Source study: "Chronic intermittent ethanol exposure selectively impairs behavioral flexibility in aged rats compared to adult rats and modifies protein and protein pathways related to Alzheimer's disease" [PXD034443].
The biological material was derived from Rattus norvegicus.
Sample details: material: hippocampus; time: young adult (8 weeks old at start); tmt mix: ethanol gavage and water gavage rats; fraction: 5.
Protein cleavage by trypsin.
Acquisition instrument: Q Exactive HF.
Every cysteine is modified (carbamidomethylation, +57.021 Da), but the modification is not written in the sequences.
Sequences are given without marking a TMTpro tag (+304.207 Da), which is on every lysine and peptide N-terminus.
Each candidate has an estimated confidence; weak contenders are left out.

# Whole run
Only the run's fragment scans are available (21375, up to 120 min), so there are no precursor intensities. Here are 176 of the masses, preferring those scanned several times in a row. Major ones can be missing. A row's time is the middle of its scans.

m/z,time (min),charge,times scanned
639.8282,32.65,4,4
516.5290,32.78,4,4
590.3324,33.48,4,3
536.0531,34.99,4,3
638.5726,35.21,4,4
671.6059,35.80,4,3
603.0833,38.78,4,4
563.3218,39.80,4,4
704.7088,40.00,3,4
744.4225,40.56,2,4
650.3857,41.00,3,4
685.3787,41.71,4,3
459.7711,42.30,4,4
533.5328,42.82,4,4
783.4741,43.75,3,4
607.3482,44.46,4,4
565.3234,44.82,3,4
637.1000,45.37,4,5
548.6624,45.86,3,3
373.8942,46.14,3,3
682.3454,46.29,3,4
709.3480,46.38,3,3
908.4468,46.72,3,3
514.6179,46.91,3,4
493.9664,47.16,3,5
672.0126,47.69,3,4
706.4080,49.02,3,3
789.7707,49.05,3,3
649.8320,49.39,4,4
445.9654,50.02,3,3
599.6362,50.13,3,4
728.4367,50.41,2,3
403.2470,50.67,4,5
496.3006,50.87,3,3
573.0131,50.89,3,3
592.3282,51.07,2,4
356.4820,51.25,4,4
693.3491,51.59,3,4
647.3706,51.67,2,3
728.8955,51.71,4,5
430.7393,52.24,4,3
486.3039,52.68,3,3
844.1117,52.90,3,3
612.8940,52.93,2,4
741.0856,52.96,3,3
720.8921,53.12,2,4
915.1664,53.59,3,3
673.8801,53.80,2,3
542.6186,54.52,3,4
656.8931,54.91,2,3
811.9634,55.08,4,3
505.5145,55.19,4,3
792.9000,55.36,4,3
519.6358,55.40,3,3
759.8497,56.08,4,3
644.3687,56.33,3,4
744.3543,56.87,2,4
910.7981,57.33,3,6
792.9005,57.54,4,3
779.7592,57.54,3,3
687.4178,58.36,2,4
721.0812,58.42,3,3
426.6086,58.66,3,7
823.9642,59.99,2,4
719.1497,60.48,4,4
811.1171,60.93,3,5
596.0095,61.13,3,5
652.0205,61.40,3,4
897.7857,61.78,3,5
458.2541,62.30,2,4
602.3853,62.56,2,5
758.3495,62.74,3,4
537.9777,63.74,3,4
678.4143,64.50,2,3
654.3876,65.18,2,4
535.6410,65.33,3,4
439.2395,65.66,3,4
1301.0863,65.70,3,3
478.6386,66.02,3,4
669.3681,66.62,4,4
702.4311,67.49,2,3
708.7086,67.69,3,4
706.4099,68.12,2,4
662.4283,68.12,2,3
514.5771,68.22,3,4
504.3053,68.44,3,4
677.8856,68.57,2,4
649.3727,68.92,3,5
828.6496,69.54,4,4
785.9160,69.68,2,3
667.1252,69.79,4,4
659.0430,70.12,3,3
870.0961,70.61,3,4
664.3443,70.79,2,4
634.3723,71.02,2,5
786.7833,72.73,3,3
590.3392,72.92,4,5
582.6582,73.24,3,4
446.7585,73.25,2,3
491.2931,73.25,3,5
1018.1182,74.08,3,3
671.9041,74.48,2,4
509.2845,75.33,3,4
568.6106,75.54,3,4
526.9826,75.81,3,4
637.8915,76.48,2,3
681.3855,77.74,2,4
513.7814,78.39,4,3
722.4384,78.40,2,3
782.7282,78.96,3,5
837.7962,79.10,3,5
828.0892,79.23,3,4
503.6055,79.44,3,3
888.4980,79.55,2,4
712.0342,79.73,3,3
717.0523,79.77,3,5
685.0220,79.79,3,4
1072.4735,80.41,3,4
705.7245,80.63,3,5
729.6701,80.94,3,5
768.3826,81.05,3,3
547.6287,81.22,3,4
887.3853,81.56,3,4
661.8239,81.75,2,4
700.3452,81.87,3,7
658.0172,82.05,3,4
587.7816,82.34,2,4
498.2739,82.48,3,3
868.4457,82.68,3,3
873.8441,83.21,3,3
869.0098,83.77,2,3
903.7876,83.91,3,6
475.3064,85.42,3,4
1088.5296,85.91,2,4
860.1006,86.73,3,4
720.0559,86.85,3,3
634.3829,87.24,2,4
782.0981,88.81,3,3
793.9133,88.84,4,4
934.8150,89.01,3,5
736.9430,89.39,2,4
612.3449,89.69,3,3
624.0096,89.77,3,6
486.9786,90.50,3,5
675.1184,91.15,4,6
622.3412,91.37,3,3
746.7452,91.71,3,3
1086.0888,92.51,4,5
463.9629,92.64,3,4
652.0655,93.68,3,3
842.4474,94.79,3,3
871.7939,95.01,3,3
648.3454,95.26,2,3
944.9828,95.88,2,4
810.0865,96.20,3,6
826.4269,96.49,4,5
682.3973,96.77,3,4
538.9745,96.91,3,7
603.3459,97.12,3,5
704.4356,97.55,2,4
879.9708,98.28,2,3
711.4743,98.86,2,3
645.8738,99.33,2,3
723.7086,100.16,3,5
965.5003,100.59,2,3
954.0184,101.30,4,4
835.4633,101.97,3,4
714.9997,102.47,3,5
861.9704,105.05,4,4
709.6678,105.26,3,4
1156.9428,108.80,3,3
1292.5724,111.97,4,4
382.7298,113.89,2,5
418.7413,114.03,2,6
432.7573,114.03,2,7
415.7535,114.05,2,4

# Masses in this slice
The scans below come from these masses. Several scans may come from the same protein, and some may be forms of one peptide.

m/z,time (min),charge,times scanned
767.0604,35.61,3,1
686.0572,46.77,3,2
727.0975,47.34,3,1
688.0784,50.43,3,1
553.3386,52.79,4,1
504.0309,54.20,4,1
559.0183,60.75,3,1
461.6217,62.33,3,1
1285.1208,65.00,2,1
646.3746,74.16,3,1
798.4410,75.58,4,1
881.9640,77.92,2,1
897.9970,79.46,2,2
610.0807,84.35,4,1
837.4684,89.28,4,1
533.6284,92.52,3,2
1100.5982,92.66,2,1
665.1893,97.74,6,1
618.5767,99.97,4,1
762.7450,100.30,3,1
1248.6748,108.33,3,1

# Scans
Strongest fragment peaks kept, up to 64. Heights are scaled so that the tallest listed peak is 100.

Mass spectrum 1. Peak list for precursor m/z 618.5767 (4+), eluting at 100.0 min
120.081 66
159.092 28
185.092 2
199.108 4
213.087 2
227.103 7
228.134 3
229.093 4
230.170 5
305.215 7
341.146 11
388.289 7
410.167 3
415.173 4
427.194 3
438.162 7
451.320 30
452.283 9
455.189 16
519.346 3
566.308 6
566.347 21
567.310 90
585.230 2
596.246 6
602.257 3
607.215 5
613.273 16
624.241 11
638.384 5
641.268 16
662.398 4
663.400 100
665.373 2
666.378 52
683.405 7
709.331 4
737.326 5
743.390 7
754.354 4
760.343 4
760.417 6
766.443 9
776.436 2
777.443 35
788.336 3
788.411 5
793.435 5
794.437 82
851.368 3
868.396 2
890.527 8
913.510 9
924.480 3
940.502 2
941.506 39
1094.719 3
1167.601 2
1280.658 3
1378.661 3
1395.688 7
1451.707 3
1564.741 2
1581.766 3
What each peak is: 663.400 y3, 567.310 b2, 794.437 b4, 120.081 Imm-F, 666.378 b3, 941.506 b5, 777.443 y4, 451.320 y1, 159.092 Imm-W, 566.347 y2, 641.268 int(PENNW), 455.189 int(PENN), 341.146 int(PEN), 766.443 a4, 913.510 a5, 452.283 b1, 890.527 y5, 227.103 int(PE), 1395.688 b9, 305.215 whole tag, 760.417 y4-NH3, 638.384 a3, 754.354 int(PENNWI), 229.093 int(NN), 415.173 int(NNW), 199.108 int(PE-CO), 924.480 b5-NH3, 228.134 int(VQ), 1581.766 b10, 1378.661 b9-NH3, 213.087 int(PD), 185.092 int(PD-CO), 1167.601 b7, 1564.741 b10-NH3
Candidate peptides: {"FDVQFPENNWINPDK": 0.99}

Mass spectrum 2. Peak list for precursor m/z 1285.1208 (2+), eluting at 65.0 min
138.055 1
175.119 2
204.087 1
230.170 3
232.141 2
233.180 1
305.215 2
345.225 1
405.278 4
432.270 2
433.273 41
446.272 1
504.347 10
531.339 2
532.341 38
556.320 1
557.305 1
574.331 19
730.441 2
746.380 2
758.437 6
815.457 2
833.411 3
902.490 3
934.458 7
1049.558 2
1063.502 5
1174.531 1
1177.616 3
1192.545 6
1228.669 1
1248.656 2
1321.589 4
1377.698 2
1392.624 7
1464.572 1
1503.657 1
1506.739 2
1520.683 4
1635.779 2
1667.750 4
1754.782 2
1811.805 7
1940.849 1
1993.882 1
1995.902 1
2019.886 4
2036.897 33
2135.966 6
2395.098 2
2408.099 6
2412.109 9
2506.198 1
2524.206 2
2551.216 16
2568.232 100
What each peak is: 433.273 b1, 532.341 b2, 574.331 y5, 504.347 a2, 1392.624 y13, 934.458 y9, 1811.805 y17, 758.437 b4, 1192.545 y11, 1063.502 y10, 405.278 a1, 1321.589 y12, 2019.886 y19-H2O, 1520.683 y14, 1667.750 y15, 1177.616 b8, 833.411 y8, 902.490 b6, 1049.558 b7, 1635.779 b12, 746.380 y7, 305.215 whole tag, 1377.698 b10, 1506.739 b11, 175.119 y1, 1248.656 b9, 232.141 y2, 815.457 b5, 1754.782 y16, 730.441 a4, 1940.849 y18, 1995.902 b16, 1503.657 y14-NH3, 345.225 y3, 557.305 y5-NH3, 556.320 y5-H2O, 446.272 y4, 1174.531 y11-H2O
Candidate peptides: {"QVPEGSFQAEEETSGDQTLGR": 0.99}

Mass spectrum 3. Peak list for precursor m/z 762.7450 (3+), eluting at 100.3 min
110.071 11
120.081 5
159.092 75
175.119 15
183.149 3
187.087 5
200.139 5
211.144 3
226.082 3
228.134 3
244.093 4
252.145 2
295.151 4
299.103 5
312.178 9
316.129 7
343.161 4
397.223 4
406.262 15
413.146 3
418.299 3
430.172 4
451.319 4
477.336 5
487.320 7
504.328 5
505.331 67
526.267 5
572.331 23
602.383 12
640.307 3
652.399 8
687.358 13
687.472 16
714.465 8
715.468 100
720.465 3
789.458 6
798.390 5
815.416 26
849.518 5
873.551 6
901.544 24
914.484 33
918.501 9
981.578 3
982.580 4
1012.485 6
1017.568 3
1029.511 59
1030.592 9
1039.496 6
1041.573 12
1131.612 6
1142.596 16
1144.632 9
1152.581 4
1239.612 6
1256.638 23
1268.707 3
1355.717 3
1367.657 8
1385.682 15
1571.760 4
What each peak is: 715.468 b4, 159.092 Imm-W, 505.331 b2, 1029.511 y8, 914.484 y7, 815.416 y6, 901.544 b5, 1256.638 y10, 572.331 y4, 687.472 a4, 1142.596 y9, 406.262 b1, 1385.682 y11, 175.119 y1, 687.358 y5, 602.383 b3, 110.071 Imm-H, 1030.592 b6, 1144.632 b7, 312.178 y2, 316.129 int(WE), 487.320 b2-H2O, 1012.485 y8-NH3, 873.551 a5, 1239.612 y10-NH3, 120.081 Imm-F, 200.139 int(NI-CO), 798.390 y6-NH3, 477.336 a2, 526.267 int(PLWE), 244.093 int(EN), 1571.760 y12, 343.161 int(NID), 397.223 int(PLW), 430.172 int(WEN), 295.151 y2-NH3, 640.307 int(PLWEN), 228.134 int(NI), 226.082 int(EN-H2O), 211.144 int(PL), 1355.717 b9-NH3, 183.149 int(PL-CO)
Candidate peptides: {"TVPLWENIDVQDFIHR": 0.99}

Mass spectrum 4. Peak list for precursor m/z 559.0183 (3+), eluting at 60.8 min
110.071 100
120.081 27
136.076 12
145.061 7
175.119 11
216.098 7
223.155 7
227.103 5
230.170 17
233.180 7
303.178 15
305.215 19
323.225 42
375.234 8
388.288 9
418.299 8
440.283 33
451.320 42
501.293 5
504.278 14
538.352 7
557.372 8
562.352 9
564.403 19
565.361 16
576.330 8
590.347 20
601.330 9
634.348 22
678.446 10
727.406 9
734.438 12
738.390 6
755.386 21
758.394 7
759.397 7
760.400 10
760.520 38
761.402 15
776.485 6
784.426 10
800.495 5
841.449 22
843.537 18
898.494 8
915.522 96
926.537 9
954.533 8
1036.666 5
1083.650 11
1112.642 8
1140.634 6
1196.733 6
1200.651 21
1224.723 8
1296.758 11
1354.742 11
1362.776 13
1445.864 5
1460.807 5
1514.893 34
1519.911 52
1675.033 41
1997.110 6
What each peak is: 915.522 b5, 451.320 y1, 1675.033 precursor, 760.520 y4, 564.403 y2, 305.215 whole tag, 1224.723 b8, 898.494 b5-NH3, 418.299 b1, 557.372 b2-NH3, 1196.733 a8, 800.495 b4
Candidate peptides: {"LRPEDPVLK": 0.99}

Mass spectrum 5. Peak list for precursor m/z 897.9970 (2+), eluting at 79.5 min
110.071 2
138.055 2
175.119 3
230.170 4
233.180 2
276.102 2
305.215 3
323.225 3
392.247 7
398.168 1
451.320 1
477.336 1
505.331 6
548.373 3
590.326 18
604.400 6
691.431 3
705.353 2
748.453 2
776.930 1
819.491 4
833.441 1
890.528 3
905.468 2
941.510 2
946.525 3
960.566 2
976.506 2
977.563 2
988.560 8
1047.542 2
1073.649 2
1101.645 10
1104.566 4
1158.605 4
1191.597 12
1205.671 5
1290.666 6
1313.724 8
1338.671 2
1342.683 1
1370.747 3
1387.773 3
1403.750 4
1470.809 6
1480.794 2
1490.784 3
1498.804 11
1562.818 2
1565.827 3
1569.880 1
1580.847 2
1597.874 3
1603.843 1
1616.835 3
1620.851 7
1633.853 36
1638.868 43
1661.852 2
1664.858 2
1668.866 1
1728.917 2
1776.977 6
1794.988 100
What each peak is: 1794.988 precursor, 590.326 y6, 1191.597 y13, 392.247 b1, 1290.666 y14, 604.400 b3, 505.331 b2, 1205.671 b10, 1104.566 y12, 1403.750 y15, 819.491 b6, 890.528 b7, 305.215 whole tag, 175.119 y1, 691.431 b4, 976.506 y10, 748.453 b5, 905.468 y9, 1047.542 y11, 705.353 y7, 977.563 b8, 477.336 a2
Candidate peptides: {"SLVSGAASLDASSLGR": 0.99}

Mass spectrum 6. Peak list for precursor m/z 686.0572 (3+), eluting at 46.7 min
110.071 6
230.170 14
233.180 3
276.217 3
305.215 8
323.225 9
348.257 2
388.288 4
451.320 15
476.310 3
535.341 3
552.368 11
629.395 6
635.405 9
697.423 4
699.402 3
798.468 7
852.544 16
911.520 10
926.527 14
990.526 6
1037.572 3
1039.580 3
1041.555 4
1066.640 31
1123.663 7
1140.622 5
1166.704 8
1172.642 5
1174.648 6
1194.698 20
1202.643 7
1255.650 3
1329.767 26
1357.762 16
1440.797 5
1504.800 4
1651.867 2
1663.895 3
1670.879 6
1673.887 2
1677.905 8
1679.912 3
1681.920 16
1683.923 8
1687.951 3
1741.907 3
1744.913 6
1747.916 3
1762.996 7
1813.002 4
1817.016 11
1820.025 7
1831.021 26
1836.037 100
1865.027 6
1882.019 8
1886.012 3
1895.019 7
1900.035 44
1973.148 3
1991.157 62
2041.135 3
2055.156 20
What each peak is: 1066.640 b4, 1329.767 a7, 1194.698 b6, 852.544 b2, 1357.762 b7, 451.320 y1, 926.527 y6-CH4SO, 552.368 y2, 635.405 y3-CH4SO, 1166.704 a6, 305.215 whole tag, 798.468 y4-CH4SO, 1123.663 b5, 990.526 y6, 1440.797 b8-CH4SO, 1140.622 y8-CH4SO, 1041.555 y7-CH4SO, 1504.800 b8, 699.402 y3, 1255.650 y9-CH4SO, 535.341 y2-NH3, 476.310 b3 2+
Candidate peptides: {"KDVDGAYM[Oxidation]TK": 0.99}

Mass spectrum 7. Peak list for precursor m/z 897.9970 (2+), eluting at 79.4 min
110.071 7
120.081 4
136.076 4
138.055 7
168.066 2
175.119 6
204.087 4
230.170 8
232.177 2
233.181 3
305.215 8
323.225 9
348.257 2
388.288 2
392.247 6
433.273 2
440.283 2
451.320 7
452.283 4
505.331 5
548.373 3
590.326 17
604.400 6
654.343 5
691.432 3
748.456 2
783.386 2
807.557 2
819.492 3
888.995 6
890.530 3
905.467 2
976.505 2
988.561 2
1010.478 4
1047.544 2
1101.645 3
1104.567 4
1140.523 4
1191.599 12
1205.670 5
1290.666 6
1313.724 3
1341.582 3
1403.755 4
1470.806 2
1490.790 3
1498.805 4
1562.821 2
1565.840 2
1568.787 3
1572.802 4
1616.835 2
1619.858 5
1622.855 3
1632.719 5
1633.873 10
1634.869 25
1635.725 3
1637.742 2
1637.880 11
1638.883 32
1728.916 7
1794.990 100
Same precursor as scan 5 and at about the same time. Shared peaks include that scan's y6, y9, y10, y11, y12, y13, y14 and y15.
What each peak is: 1794.990 precursor, 590.326 y6, 1191.599 y13, 305.215 whole tag, 392.247 b1, 1290.666 y14, 604.400 b3, 888.995 precursor-H2O 2+, 175.119 y1, 505.331 b2, 1205.670 b10, 1403.755 y15, 1104.567 y12, 819.492 b6, 691.432 b4, 890.530 b7, 976.505 y10, 905.467 y9, 748.456 b5, 1047.544 y11
Candidate peptides: {"SLVSGAASLDASSLGR": 0.99}

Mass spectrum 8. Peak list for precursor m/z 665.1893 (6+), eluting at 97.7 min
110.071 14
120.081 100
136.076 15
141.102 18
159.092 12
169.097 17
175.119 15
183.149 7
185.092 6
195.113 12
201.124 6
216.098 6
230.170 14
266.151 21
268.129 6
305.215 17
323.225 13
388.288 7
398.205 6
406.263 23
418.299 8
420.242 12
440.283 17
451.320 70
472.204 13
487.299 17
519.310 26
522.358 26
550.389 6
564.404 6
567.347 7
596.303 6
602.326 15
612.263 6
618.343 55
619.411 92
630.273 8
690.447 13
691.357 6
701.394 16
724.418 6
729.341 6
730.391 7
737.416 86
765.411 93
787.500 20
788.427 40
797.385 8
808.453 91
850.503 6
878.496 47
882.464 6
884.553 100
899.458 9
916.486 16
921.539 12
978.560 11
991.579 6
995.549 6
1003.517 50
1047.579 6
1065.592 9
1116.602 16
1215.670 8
What each peak is: 120.081 Imm-F, 884.553 y6, 619.411 y3, 808.453 b5, 737.416 b4, 451.320 y1, 519.310 b2, 522.358 y2, 266.151 int(PAP), 787.500 y5, 141.102 int(PA-CO), 305.215 whole tag, 169.097 int(PA), 690.447 y4, 472.204 int(PSTAD), 921.539 b6, 420.242 b1, 195.113 int(PP), 978.560 b7, 1065.592 b8, 1215.670 b10-H2O, 216.098 int(GAS), 185.092 int(SP), 1047.579 b8-H2O, 398.205 int(PATGA)
Candidate peptides: {"DVFAALGSPAPATGASGQASELAPSTADSAVPPAPAK": 0.90}

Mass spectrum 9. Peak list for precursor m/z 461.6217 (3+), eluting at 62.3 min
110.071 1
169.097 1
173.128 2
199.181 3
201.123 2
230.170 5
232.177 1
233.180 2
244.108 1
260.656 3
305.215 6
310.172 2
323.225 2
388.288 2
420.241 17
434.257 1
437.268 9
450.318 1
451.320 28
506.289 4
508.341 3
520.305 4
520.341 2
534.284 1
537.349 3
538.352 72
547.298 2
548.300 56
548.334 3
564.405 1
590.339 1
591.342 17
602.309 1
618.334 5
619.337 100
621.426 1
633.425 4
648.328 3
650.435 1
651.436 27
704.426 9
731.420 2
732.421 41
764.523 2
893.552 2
What each peak is: 619.337 b3, 538.352 y2, 548.300 b2, 732.421 b4, 451.320 y1, 651.436 y3, 420.241 b1, 591.342 a3, 704.426 a4, 305.215 whole tag, 520.305 a2, 633.425 y3-H2O, 520.341 y2-H2O, 764.523 y4, 201.123 int(LS), 173.128 int(LS-CO), 602.309 b3-NH3
Candidate peptides: {"DQALLSK": 0.99}

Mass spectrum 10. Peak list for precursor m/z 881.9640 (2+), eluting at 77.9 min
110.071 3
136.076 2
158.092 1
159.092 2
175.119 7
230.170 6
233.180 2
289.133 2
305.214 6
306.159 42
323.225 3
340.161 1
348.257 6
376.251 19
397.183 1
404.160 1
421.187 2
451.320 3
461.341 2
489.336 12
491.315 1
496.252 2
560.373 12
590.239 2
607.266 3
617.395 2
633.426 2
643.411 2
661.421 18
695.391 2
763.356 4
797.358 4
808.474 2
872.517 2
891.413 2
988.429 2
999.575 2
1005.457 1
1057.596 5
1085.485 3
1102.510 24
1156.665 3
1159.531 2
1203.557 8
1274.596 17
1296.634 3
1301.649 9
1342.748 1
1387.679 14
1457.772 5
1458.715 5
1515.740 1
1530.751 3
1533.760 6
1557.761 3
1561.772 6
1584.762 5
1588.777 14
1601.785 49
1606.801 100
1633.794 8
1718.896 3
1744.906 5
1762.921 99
What each peak is: 1762.921 precursor, 306.159 y2, 1102.510 y9, 376.251 b1, 661.421 b4, 1274.596 y11, 1387.679 y12, 489.336 b2, 560.373 b3, 1203.557 y10, 175.119 y1, 305.214 whole tag, 348.257 a1, 1057.596 b8, 1457.772 b11, 763.356 y6, 1085.485 y9-NH3, 1156.665 b9, 607.266 y4, 289.133 y2-NH3, 872.517 b6, 461.341 a2, 891.413 y7, 590.239 y4-NH3, 496.252 int(PNQGV), 159.092 Imm-W, 988.429 y8-NH3, 643.411 b4-H2O, 633.426 a4, 421.187 y3, 340.161 int(PNQ), 1005.457 y8, 404.160 y3-NH3, 397.183 int(PNQG), 158.092 y1-NH3, 1342.748 b10
Candidate peptides: {"AIATPNQGVWDMR": 0.99}

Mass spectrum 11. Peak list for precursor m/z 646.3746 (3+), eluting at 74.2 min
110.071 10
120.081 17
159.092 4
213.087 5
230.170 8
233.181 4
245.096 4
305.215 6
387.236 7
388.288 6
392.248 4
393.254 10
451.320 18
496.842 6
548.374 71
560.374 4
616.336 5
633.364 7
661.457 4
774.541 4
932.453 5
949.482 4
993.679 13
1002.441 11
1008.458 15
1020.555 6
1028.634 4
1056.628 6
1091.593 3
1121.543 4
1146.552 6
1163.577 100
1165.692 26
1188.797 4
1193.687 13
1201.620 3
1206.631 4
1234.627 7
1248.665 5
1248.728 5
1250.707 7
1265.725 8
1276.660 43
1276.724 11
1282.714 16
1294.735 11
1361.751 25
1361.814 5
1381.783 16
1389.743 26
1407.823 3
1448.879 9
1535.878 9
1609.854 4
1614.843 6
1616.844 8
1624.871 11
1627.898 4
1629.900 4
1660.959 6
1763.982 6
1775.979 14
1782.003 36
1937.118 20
What each peak is: 1163.577 b7, 548.374 y2, 1276.660 b8, 1389.743 b9, 1361.751 a9, 1937.118 precursor, 451.320 y1, 633.364 b3, 305.215 whole tag, 1146.552 b7-NH3, 616.336 b3-NH3, 1248.665 a8, 932.453 b5-NH3, 949.482 b5, 661.457 y3, 774.541 y4, 159.092 Imm-W
Candidate peptides: {"GRDW[Oxidation]NVDLIPK": 0.75}

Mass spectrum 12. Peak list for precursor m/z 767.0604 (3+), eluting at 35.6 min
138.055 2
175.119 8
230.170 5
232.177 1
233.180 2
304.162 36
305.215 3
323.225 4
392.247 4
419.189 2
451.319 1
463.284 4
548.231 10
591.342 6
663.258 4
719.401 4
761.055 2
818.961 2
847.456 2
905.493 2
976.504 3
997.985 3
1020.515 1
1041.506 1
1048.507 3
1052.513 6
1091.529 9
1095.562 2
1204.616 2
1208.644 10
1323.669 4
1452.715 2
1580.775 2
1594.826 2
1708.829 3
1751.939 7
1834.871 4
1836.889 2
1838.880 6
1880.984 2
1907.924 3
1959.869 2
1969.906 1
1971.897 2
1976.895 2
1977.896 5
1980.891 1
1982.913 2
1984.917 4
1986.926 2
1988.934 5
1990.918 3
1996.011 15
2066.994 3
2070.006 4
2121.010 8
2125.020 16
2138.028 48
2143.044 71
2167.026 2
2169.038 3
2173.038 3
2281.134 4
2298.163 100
What each peak is: 304.162 y2, 1996.011 b12, 548.231 y4, 1208.644 y7, 1091.529 b7, 175.119 y1, 1751.939 b10, 591.342 b3, 1323.669 y8, 719.401 b4, 463.284 b2, 392.247 b1, 663.258 y5, 1708.829 y11, 976.504 b6, 1907.924 y13, 305.215 whole tag, 419.189 y3, 1204.616 b8, 1095.562 y6, 1452.715 y9, 1836.889 y12, 818.961 b9 2+, 761.055 precursor-H2O 3+, 847.456 b5, 1880.984 b11, 1580.775 y10
Candidate peptides: {"SAQQQEDIKDEDER": 0.99}

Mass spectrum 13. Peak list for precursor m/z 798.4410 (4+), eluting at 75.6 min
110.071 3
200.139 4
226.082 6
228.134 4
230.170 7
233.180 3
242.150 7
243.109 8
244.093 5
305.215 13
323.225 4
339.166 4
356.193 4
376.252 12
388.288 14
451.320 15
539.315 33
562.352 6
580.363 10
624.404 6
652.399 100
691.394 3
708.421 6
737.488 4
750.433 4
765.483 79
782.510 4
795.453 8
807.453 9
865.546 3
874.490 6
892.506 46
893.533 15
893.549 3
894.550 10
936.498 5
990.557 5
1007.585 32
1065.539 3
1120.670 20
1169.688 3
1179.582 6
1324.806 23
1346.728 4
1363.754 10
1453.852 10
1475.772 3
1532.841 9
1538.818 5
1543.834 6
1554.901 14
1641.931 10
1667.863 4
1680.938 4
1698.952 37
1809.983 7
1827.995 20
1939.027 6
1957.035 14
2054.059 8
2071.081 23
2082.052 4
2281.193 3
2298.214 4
What each peak is: 652.399 b3, 765.483 b4, 892.506 y5, 1698.952 y10, 539.315 b2, 1007.585 b6, 2071.081 y13, 1324.806 y6, 1827.995 y11, 1120.670 b7, 451.320 y1, 1554.901 y8, 1957.035 y12, 305.215 whole tag, 376.252 b1, 1453.852 y7, 580.363 y2, 1641.931 y9, 1363.754 b9, 2054.059 y13-NH3, 243.109 int(QN), 795.453 y4, 1809.983 y11-H2O, 242.150 int(LQ), 624.404 a3, 1939.027 y12-H2O, 226.082 int(NE-H2O), 562.352 y2-H2O, 708.421 y3, 874.490 y5-H2O, 990.557 b6-NH3, 244.093 int(NE), 1346.728 b9-NH3, 200.139 int(NL-CO), 228.134 int(NL), 356.193 int(LQN), 750.433 int(STEK), 737.488 a4, 2298.214 y15, 1680.938 y10-H2O, 865.546 a5, 691.394 y3-NH3, 893.549 b5, 1475.772 b10-NH3
Candidate peptides: {"AYLLQNLNEEGSTEKPSQEK": 0.99}

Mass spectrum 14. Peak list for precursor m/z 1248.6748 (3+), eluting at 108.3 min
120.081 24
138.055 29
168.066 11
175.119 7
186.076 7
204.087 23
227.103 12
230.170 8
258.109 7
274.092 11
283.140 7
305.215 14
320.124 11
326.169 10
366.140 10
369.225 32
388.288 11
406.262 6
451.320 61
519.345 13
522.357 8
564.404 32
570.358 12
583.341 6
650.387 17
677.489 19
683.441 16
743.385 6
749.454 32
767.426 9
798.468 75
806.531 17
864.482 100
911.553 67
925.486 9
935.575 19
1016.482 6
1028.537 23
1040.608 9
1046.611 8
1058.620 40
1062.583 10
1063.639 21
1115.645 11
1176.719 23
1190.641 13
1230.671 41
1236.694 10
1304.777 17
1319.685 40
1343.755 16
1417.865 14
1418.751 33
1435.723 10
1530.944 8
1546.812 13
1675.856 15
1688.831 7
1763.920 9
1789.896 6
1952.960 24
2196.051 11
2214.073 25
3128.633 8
What each peak is: 864.482 b5, 451.320 y1, 1319.685 b9, 1418.751 b10, 564.404 y2, 749.454 b4, 2214.073 b16, 1952.960 b14, 120.081 Imm-F, 1176.719 y7, 1063.639 y6, 935.575 y5, 677.489 y3, 806.531 y4, 1304.777 y8, 650.387 b3, 1675.856 b12, 305.215 whole tag, 1417.865 y9, 1190.641 b8, 1546.812 b11, 519.345 b2, 2196.051 b16-H2O, 1062.583 b7, 1046.611 y6-NH3, 1530.944 y10, 258.109 int(QE), 1789.896 b13, 406.262 b1
Candidate peptides: {"TLMVDPTQEVQENYNFLLQLQEELLK": 0.99}

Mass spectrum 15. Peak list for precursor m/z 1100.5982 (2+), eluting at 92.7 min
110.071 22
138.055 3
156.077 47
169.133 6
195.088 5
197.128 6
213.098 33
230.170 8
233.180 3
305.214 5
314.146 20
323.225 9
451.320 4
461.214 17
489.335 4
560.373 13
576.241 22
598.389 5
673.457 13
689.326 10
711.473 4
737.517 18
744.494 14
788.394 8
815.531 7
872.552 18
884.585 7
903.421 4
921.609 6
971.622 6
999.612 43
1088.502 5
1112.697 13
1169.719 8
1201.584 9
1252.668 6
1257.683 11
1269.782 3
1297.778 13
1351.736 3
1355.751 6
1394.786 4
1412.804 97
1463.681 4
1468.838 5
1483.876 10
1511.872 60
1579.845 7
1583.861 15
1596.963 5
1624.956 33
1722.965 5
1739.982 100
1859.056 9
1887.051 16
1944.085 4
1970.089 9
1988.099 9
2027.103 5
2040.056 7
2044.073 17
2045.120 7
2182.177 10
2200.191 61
What each peak is: 1739.982 b10, 1412.804 b7, 2200.191 precursor, 1511.872 b8, 156.077 y1, 999.612 b3, 1624.956 b9, 213.098 y2, 576.241 y5, 110.071 Imm-H, 314.146 y3, 737.517 b1, 461.214 y4, 1887.051 b11, 1112.697 b4, 1297.778 b6, 689.326 y6, 1483.876 a8, 1988.099 b12, 1201.584 y11, 1859.056 a11, 1970.089 b12-H2O, 788.394 y7, 1169.719 b5, 2045.120 b13, 884.585 b2, 971.622 a3, 1088.502 y10, 2027.103 b13-H2O, 195.088 y2-H2O, 305.214 whole tag, 1596.963 a9, 1722.965 b10-NH3, 1394.786 b7-H2O, 1463.681 y13, 903.421 y8, 1269.782 a6
Candidate peptides: {"KFDLGQDVIDFTGH": 0.99}

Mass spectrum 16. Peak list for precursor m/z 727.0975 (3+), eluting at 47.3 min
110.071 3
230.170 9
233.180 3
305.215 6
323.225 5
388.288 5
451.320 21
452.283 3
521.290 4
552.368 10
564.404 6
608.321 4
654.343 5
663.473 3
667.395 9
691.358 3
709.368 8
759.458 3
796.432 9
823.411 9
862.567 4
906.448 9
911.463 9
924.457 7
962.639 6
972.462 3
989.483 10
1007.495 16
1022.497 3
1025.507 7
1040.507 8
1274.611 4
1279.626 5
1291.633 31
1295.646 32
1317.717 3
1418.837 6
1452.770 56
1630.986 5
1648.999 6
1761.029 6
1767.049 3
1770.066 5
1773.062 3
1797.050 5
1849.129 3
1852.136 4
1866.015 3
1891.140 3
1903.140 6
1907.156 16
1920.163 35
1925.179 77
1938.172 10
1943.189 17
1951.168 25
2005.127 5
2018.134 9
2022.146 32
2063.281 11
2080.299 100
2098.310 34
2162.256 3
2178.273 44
What each peak is: 451.320 y1, 305.215 whole tag, 962.639 b3-H3PO4, 564.404 y2, 1418.837 b7-H3PO4, 1630.986 b9-H3PO4, 862.567 y5, 759.458 b8-H3PO4 2+, 663.473 y3, 1317.717 b5
Candidate peptides: {"RKS[Phospho]QEAQVLK": 0.85}

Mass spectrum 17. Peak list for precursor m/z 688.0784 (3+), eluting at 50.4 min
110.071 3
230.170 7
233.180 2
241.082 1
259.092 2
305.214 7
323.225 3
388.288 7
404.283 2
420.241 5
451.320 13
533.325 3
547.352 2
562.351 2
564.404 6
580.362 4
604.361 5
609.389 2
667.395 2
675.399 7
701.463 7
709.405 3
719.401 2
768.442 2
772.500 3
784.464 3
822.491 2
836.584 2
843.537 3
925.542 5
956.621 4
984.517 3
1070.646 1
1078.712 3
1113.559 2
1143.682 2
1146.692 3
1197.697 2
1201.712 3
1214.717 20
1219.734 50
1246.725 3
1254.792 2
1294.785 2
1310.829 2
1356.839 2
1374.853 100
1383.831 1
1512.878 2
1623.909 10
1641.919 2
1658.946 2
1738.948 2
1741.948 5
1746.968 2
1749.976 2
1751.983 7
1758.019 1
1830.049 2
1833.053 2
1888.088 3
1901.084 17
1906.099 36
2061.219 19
What each peak is: 451.320 y1, 305.214 whole tag, 580.362 y2, 1078.712 b4, 984.517 y6, 1294.785 b6, 1658.946 y9, 768.442 y4, 1113.559 y7, 1641.919 y9-NH3, 404.283 b1, 836.584 b2, 562.351 y2-H2O, 667.395 y3
Candidate peptides: {"VKIESETSEK": 0.90}

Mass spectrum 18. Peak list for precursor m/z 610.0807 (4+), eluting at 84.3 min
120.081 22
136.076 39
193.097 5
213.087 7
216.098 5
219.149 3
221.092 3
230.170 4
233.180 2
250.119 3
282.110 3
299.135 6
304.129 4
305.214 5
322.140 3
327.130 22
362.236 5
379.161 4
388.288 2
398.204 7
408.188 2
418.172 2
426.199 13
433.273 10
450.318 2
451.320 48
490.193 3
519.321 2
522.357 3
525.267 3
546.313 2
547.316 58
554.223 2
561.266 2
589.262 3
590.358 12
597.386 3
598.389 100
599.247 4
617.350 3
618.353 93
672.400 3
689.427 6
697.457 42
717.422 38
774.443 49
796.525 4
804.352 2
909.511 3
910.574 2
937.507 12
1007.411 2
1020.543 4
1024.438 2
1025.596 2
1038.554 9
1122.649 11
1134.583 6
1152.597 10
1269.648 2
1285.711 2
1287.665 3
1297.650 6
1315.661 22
What each peak is: 598.389 y2, 618.353 b4, 547.316 b3, 774.443 b6, 451.320 y1, 697.457 y3, 136.076 Imm-Y, 717.422 b5, 1315.661 b10, 327.130 int(PDN), 120.081 Imm-F, 426.199 int(PDNV), 590.358 a4, 937.507 b7, 1122.649 y7, 433.273 b2, 1152.597 b9, 1038.554 b8, 213.087 int(PD), 1134.583 b9-H2O, 1297.650 b10-H2O, 689.427 a5, 216.098 int(TN), 193.097 int(GY-CO), 305.214 whole tag, 362.236 b1, 1020.543 b8-H2O, 796.525 y4, 379.161 int(YTN), 304.129 int(GYT-H2O), 490.193 int(NYPD), 221.092 int(GY), 322.140 int(GYT), 1287.665 a10, 525.267 int(PDNVV), 909.511 a7, 519.321 a3, 910.574 y5, 1285.711 y8, 1025.596 y6
Candidate peptides: {"GANAVGYTNYPDNVVFK": 0.99}

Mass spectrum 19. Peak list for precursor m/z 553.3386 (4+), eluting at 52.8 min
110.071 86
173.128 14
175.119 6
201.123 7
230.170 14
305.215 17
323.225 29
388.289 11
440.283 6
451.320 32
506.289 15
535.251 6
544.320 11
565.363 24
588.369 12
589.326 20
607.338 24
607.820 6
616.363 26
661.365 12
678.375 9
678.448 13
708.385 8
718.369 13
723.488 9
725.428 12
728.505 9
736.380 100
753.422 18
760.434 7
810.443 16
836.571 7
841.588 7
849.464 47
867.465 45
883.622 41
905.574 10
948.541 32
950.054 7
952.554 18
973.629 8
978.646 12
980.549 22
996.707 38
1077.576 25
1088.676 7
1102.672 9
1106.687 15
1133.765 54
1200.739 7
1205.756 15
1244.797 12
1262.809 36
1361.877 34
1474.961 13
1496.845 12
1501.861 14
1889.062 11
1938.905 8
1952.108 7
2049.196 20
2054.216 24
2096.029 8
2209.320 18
What each peak is: 736.380 b4, 110.071 Imm-H, 1133.765 y4, 849.464 b5, 883.622 y2, 996.707 y3, 1262.809 y5, 1361.877 y6, 451.320 y1, 948.541 b6, 1077.576 b7, 607.338 b3, 589.326 b3-H2O, 305.215 whole tag, 506.289 b2, 718.369 b4-H2O, 1474.961 y7, 1244.797 y5-H2O, 708.385 a4, 607.820 b8 2+
Candidate peptides: {"SNTEIVEHIKK": 0.99}

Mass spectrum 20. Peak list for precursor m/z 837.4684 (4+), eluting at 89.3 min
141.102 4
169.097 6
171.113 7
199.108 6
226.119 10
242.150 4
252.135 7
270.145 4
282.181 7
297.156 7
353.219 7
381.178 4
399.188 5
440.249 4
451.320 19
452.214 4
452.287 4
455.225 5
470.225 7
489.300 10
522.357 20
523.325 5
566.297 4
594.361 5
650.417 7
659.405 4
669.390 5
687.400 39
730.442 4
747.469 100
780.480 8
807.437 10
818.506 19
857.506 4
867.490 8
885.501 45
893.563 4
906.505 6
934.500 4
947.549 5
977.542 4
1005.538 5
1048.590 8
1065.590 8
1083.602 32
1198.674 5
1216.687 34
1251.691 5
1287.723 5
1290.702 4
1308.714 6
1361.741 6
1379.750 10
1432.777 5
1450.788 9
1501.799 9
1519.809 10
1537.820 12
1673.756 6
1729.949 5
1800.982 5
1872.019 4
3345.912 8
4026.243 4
What each peak is: 747.469 y4, 885.501 b6, 687.400 b4, 1216.687 y9, 1083.602 b8, 522.357 y2, 818.506 y5, 451.320 y1, 1537.820 b14, 1379.750 b12, 1519.809 b14-H2O, 489.300 b2, 226.119 int(PQ), 1450.788 b13, 867.490 b6-H2O, 1048.590 y7, 1065.590 b8-H2O, 171.113 int(AV), 650.417 y3, 353.219 int(PLAA), 282.181 int(PLA), 297.156 int(APQ), 470.225 int(PATEA), 252.135 int(TPA-H2O), 169.097 int(PA), 1361.741 b12-H2O, 1308.714 b11, 199.108 int(PT), 1251.691 b10, 399.188 int(PATE), 523.325 int(PLAAVA), 1287.723 y10, 947.549 y6, 1729.949 b16-H2O, 1198.674 y9-H2O, 1800.982 b17-H2O, 1432.777 b13-H2O, 669.390 b4-H2O, 455.225 int(PAGAAS), 857.506 a6, 242.150 int(AAV), 659.405 a4, 141.102 int(PA-CO), 452.287 int(PLAAV), 270.145 int(TPA), 730.442 y4-NH3, 1290.702 b11-H2O, 1872.019 b18-H2O
Candidate peptides: {"PSPTPTPTPAGAASPLAAVAAPATEAPQAK": 0.98}

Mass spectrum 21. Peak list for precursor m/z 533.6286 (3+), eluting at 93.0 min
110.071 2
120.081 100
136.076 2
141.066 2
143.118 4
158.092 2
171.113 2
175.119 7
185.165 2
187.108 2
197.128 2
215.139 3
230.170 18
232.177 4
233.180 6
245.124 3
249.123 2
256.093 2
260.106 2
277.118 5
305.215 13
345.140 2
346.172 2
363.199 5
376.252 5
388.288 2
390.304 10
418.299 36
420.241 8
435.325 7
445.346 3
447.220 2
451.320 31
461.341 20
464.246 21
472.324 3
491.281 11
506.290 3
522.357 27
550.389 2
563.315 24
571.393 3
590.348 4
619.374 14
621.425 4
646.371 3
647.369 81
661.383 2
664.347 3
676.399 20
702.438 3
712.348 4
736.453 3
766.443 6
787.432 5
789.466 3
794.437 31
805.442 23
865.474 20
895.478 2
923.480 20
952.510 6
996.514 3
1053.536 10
What each peak is: 120.081 Imm-F, 647.369 b3, 794.437 b4, 563.315 y5, 805.442 y7, 464.246 y4, 923.480 b5, 676.399 y6, 619.374 a3, 305.215 whole tag, 420.241 b1, 175.119 y1, 766.443 a4, 952.510 y8, 787.432 y7-H2O, 277.118 int(FE), 363.199 y3, 506.290 a2, 245.124 y2-NH3, 158.092 y1-NH3, 447.220 y4-NH3, 249.123 int(FE-CO), 346.172 y3-NH3
Candidate peptides: {"DNLFEIVTTSR": 0.99}

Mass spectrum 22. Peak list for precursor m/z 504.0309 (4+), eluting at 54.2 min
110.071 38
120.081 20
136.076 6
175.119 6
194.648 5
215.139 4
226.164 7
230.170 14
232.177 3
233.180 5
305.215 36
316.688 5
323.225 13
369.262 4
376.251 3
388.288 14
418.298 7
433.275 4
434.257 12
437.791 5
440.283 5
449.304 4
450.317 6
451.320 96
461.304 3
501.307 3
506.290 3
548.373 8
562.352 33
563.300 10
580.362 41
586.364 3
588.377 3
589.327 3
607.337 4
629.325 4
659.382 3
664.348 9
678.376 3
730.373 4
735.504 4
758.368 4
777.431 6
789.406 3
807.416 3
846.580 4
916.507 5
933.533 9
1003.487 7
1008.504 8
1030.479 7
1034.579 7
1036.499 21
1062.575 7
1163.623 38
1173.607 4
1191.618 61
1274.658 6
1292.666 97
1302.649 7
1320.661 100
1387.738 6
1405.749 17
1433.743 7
What each peak is: 1320.661 b8, 1292.666 a8, 451.320 y1, 1191.618 b7, 580.362 y2, 1163.623 a7, 305.215 whole tag, 562.352 y2-H2O, 1405.749 a9, 434.257 b1, 563.300 b2, 664.348 b3, 933.533 b5, 1062.575 b6, 1433.743 b9, 1034.579 a6, 226.164 y1 2+, 1302.649 b8-H2O, 777.431 b4, 916.507 b5-NH3, 1173.607 b7-H2O, 215.139 int(TL)
Candidate peptides: {"EETLREEELEK": 0.99}

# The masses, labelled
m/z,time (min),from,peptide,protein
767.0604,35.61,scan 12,SAQQQEDIKDEDER,Faf1
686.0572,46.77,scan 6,KDVDGAYM[Oxidation]TK,"KRT1 of Homo sapiens (or a close relative), a contaminant"
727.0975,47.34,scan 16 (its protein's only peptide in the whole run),RKS[Phospho]QEAQVLK,Stmn2 (rests on one peptide)
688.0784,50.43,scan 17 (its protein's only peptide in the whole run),VKIESETSEK,Mllt3 (rests on one peptide)
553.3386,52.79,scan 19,SNTEIVEHIKK,Mrps25
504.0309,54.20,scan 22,EETLREEELEK,Mrps25
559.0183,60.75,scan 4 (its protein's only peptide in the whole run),LRPEDPVLK,Gemin5 (rests on one peptide)
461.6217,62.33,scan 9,DQALLSK,Ubr4
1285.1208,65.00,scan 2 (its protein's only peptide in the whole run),QVPEGSFQAEEETSGDQTLGR,Ndufv3 (rests on one peptide)
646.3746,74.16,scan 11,GRDW[Oxidation]NVDLIPK (uncertain),"Gdi1 (or a close relative), if the peptide is right"
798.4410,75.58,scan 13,AYLLQNLNEEGSTEKPSQEK,Ubr4
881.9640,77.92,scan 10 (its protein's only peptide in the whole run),AIATPNQGVWDMR,Ago1 (rests on one peptide)
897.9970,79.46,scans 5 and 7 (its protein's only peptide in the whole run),SLVSGAASLDASSLGR,Slc1a4 (rests on one peptide)
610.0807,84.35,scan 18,GANAVGYTNYPDNVVFK,Pc
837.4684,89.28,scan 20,PSPTPTPTPAGAASPLAAVAAPATEAPQAK,Ncam1
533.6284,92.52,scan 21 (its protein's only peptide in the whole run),DNLFEIVTTSR,Plekha1 (rests on one peptide)
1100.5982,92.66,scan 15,KFDLGQDVIDFTGH,Gdi1 (or a close relative)
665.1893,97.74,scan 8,DVFAALGSPAPATGASGQASELAPSTADSAVPPAPAK,Ncam1
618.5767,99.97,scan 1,FDVQFPENNWINPDK,Dnaja2
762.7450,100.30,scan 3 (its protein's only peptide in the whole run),TVPLWENIDVQDFIHR,Cdh9 (rests on one peptide)
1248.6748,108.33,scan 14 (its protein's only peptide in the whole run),TLMVDPTQEVQENYNFLLQLQEELLK,Supt16h (rests on one peptide)

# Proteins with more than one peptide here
- Scans 8 and 20: 2 peptides of Neural cell adhesion molecule 1 (Ncam1, A0A8I6ACD2). These scans cover residues 946-975 and 1042-1078 of its 1119 residues.
- Scans 9 and 13: 2 peptides of E3 ubiquitin-protein ligase UBR4 (Ubr4, Q2TL32). These scans cover residues 1176-1195 and 2544-2550 of its 5194 residues.
- Scans 19 and 22: 2 peptides of Small ribosomal subunit protein mS25 (Mrps25, Q4QR80). These scans cover residues 94-104 and 110-120 of its 171 residues.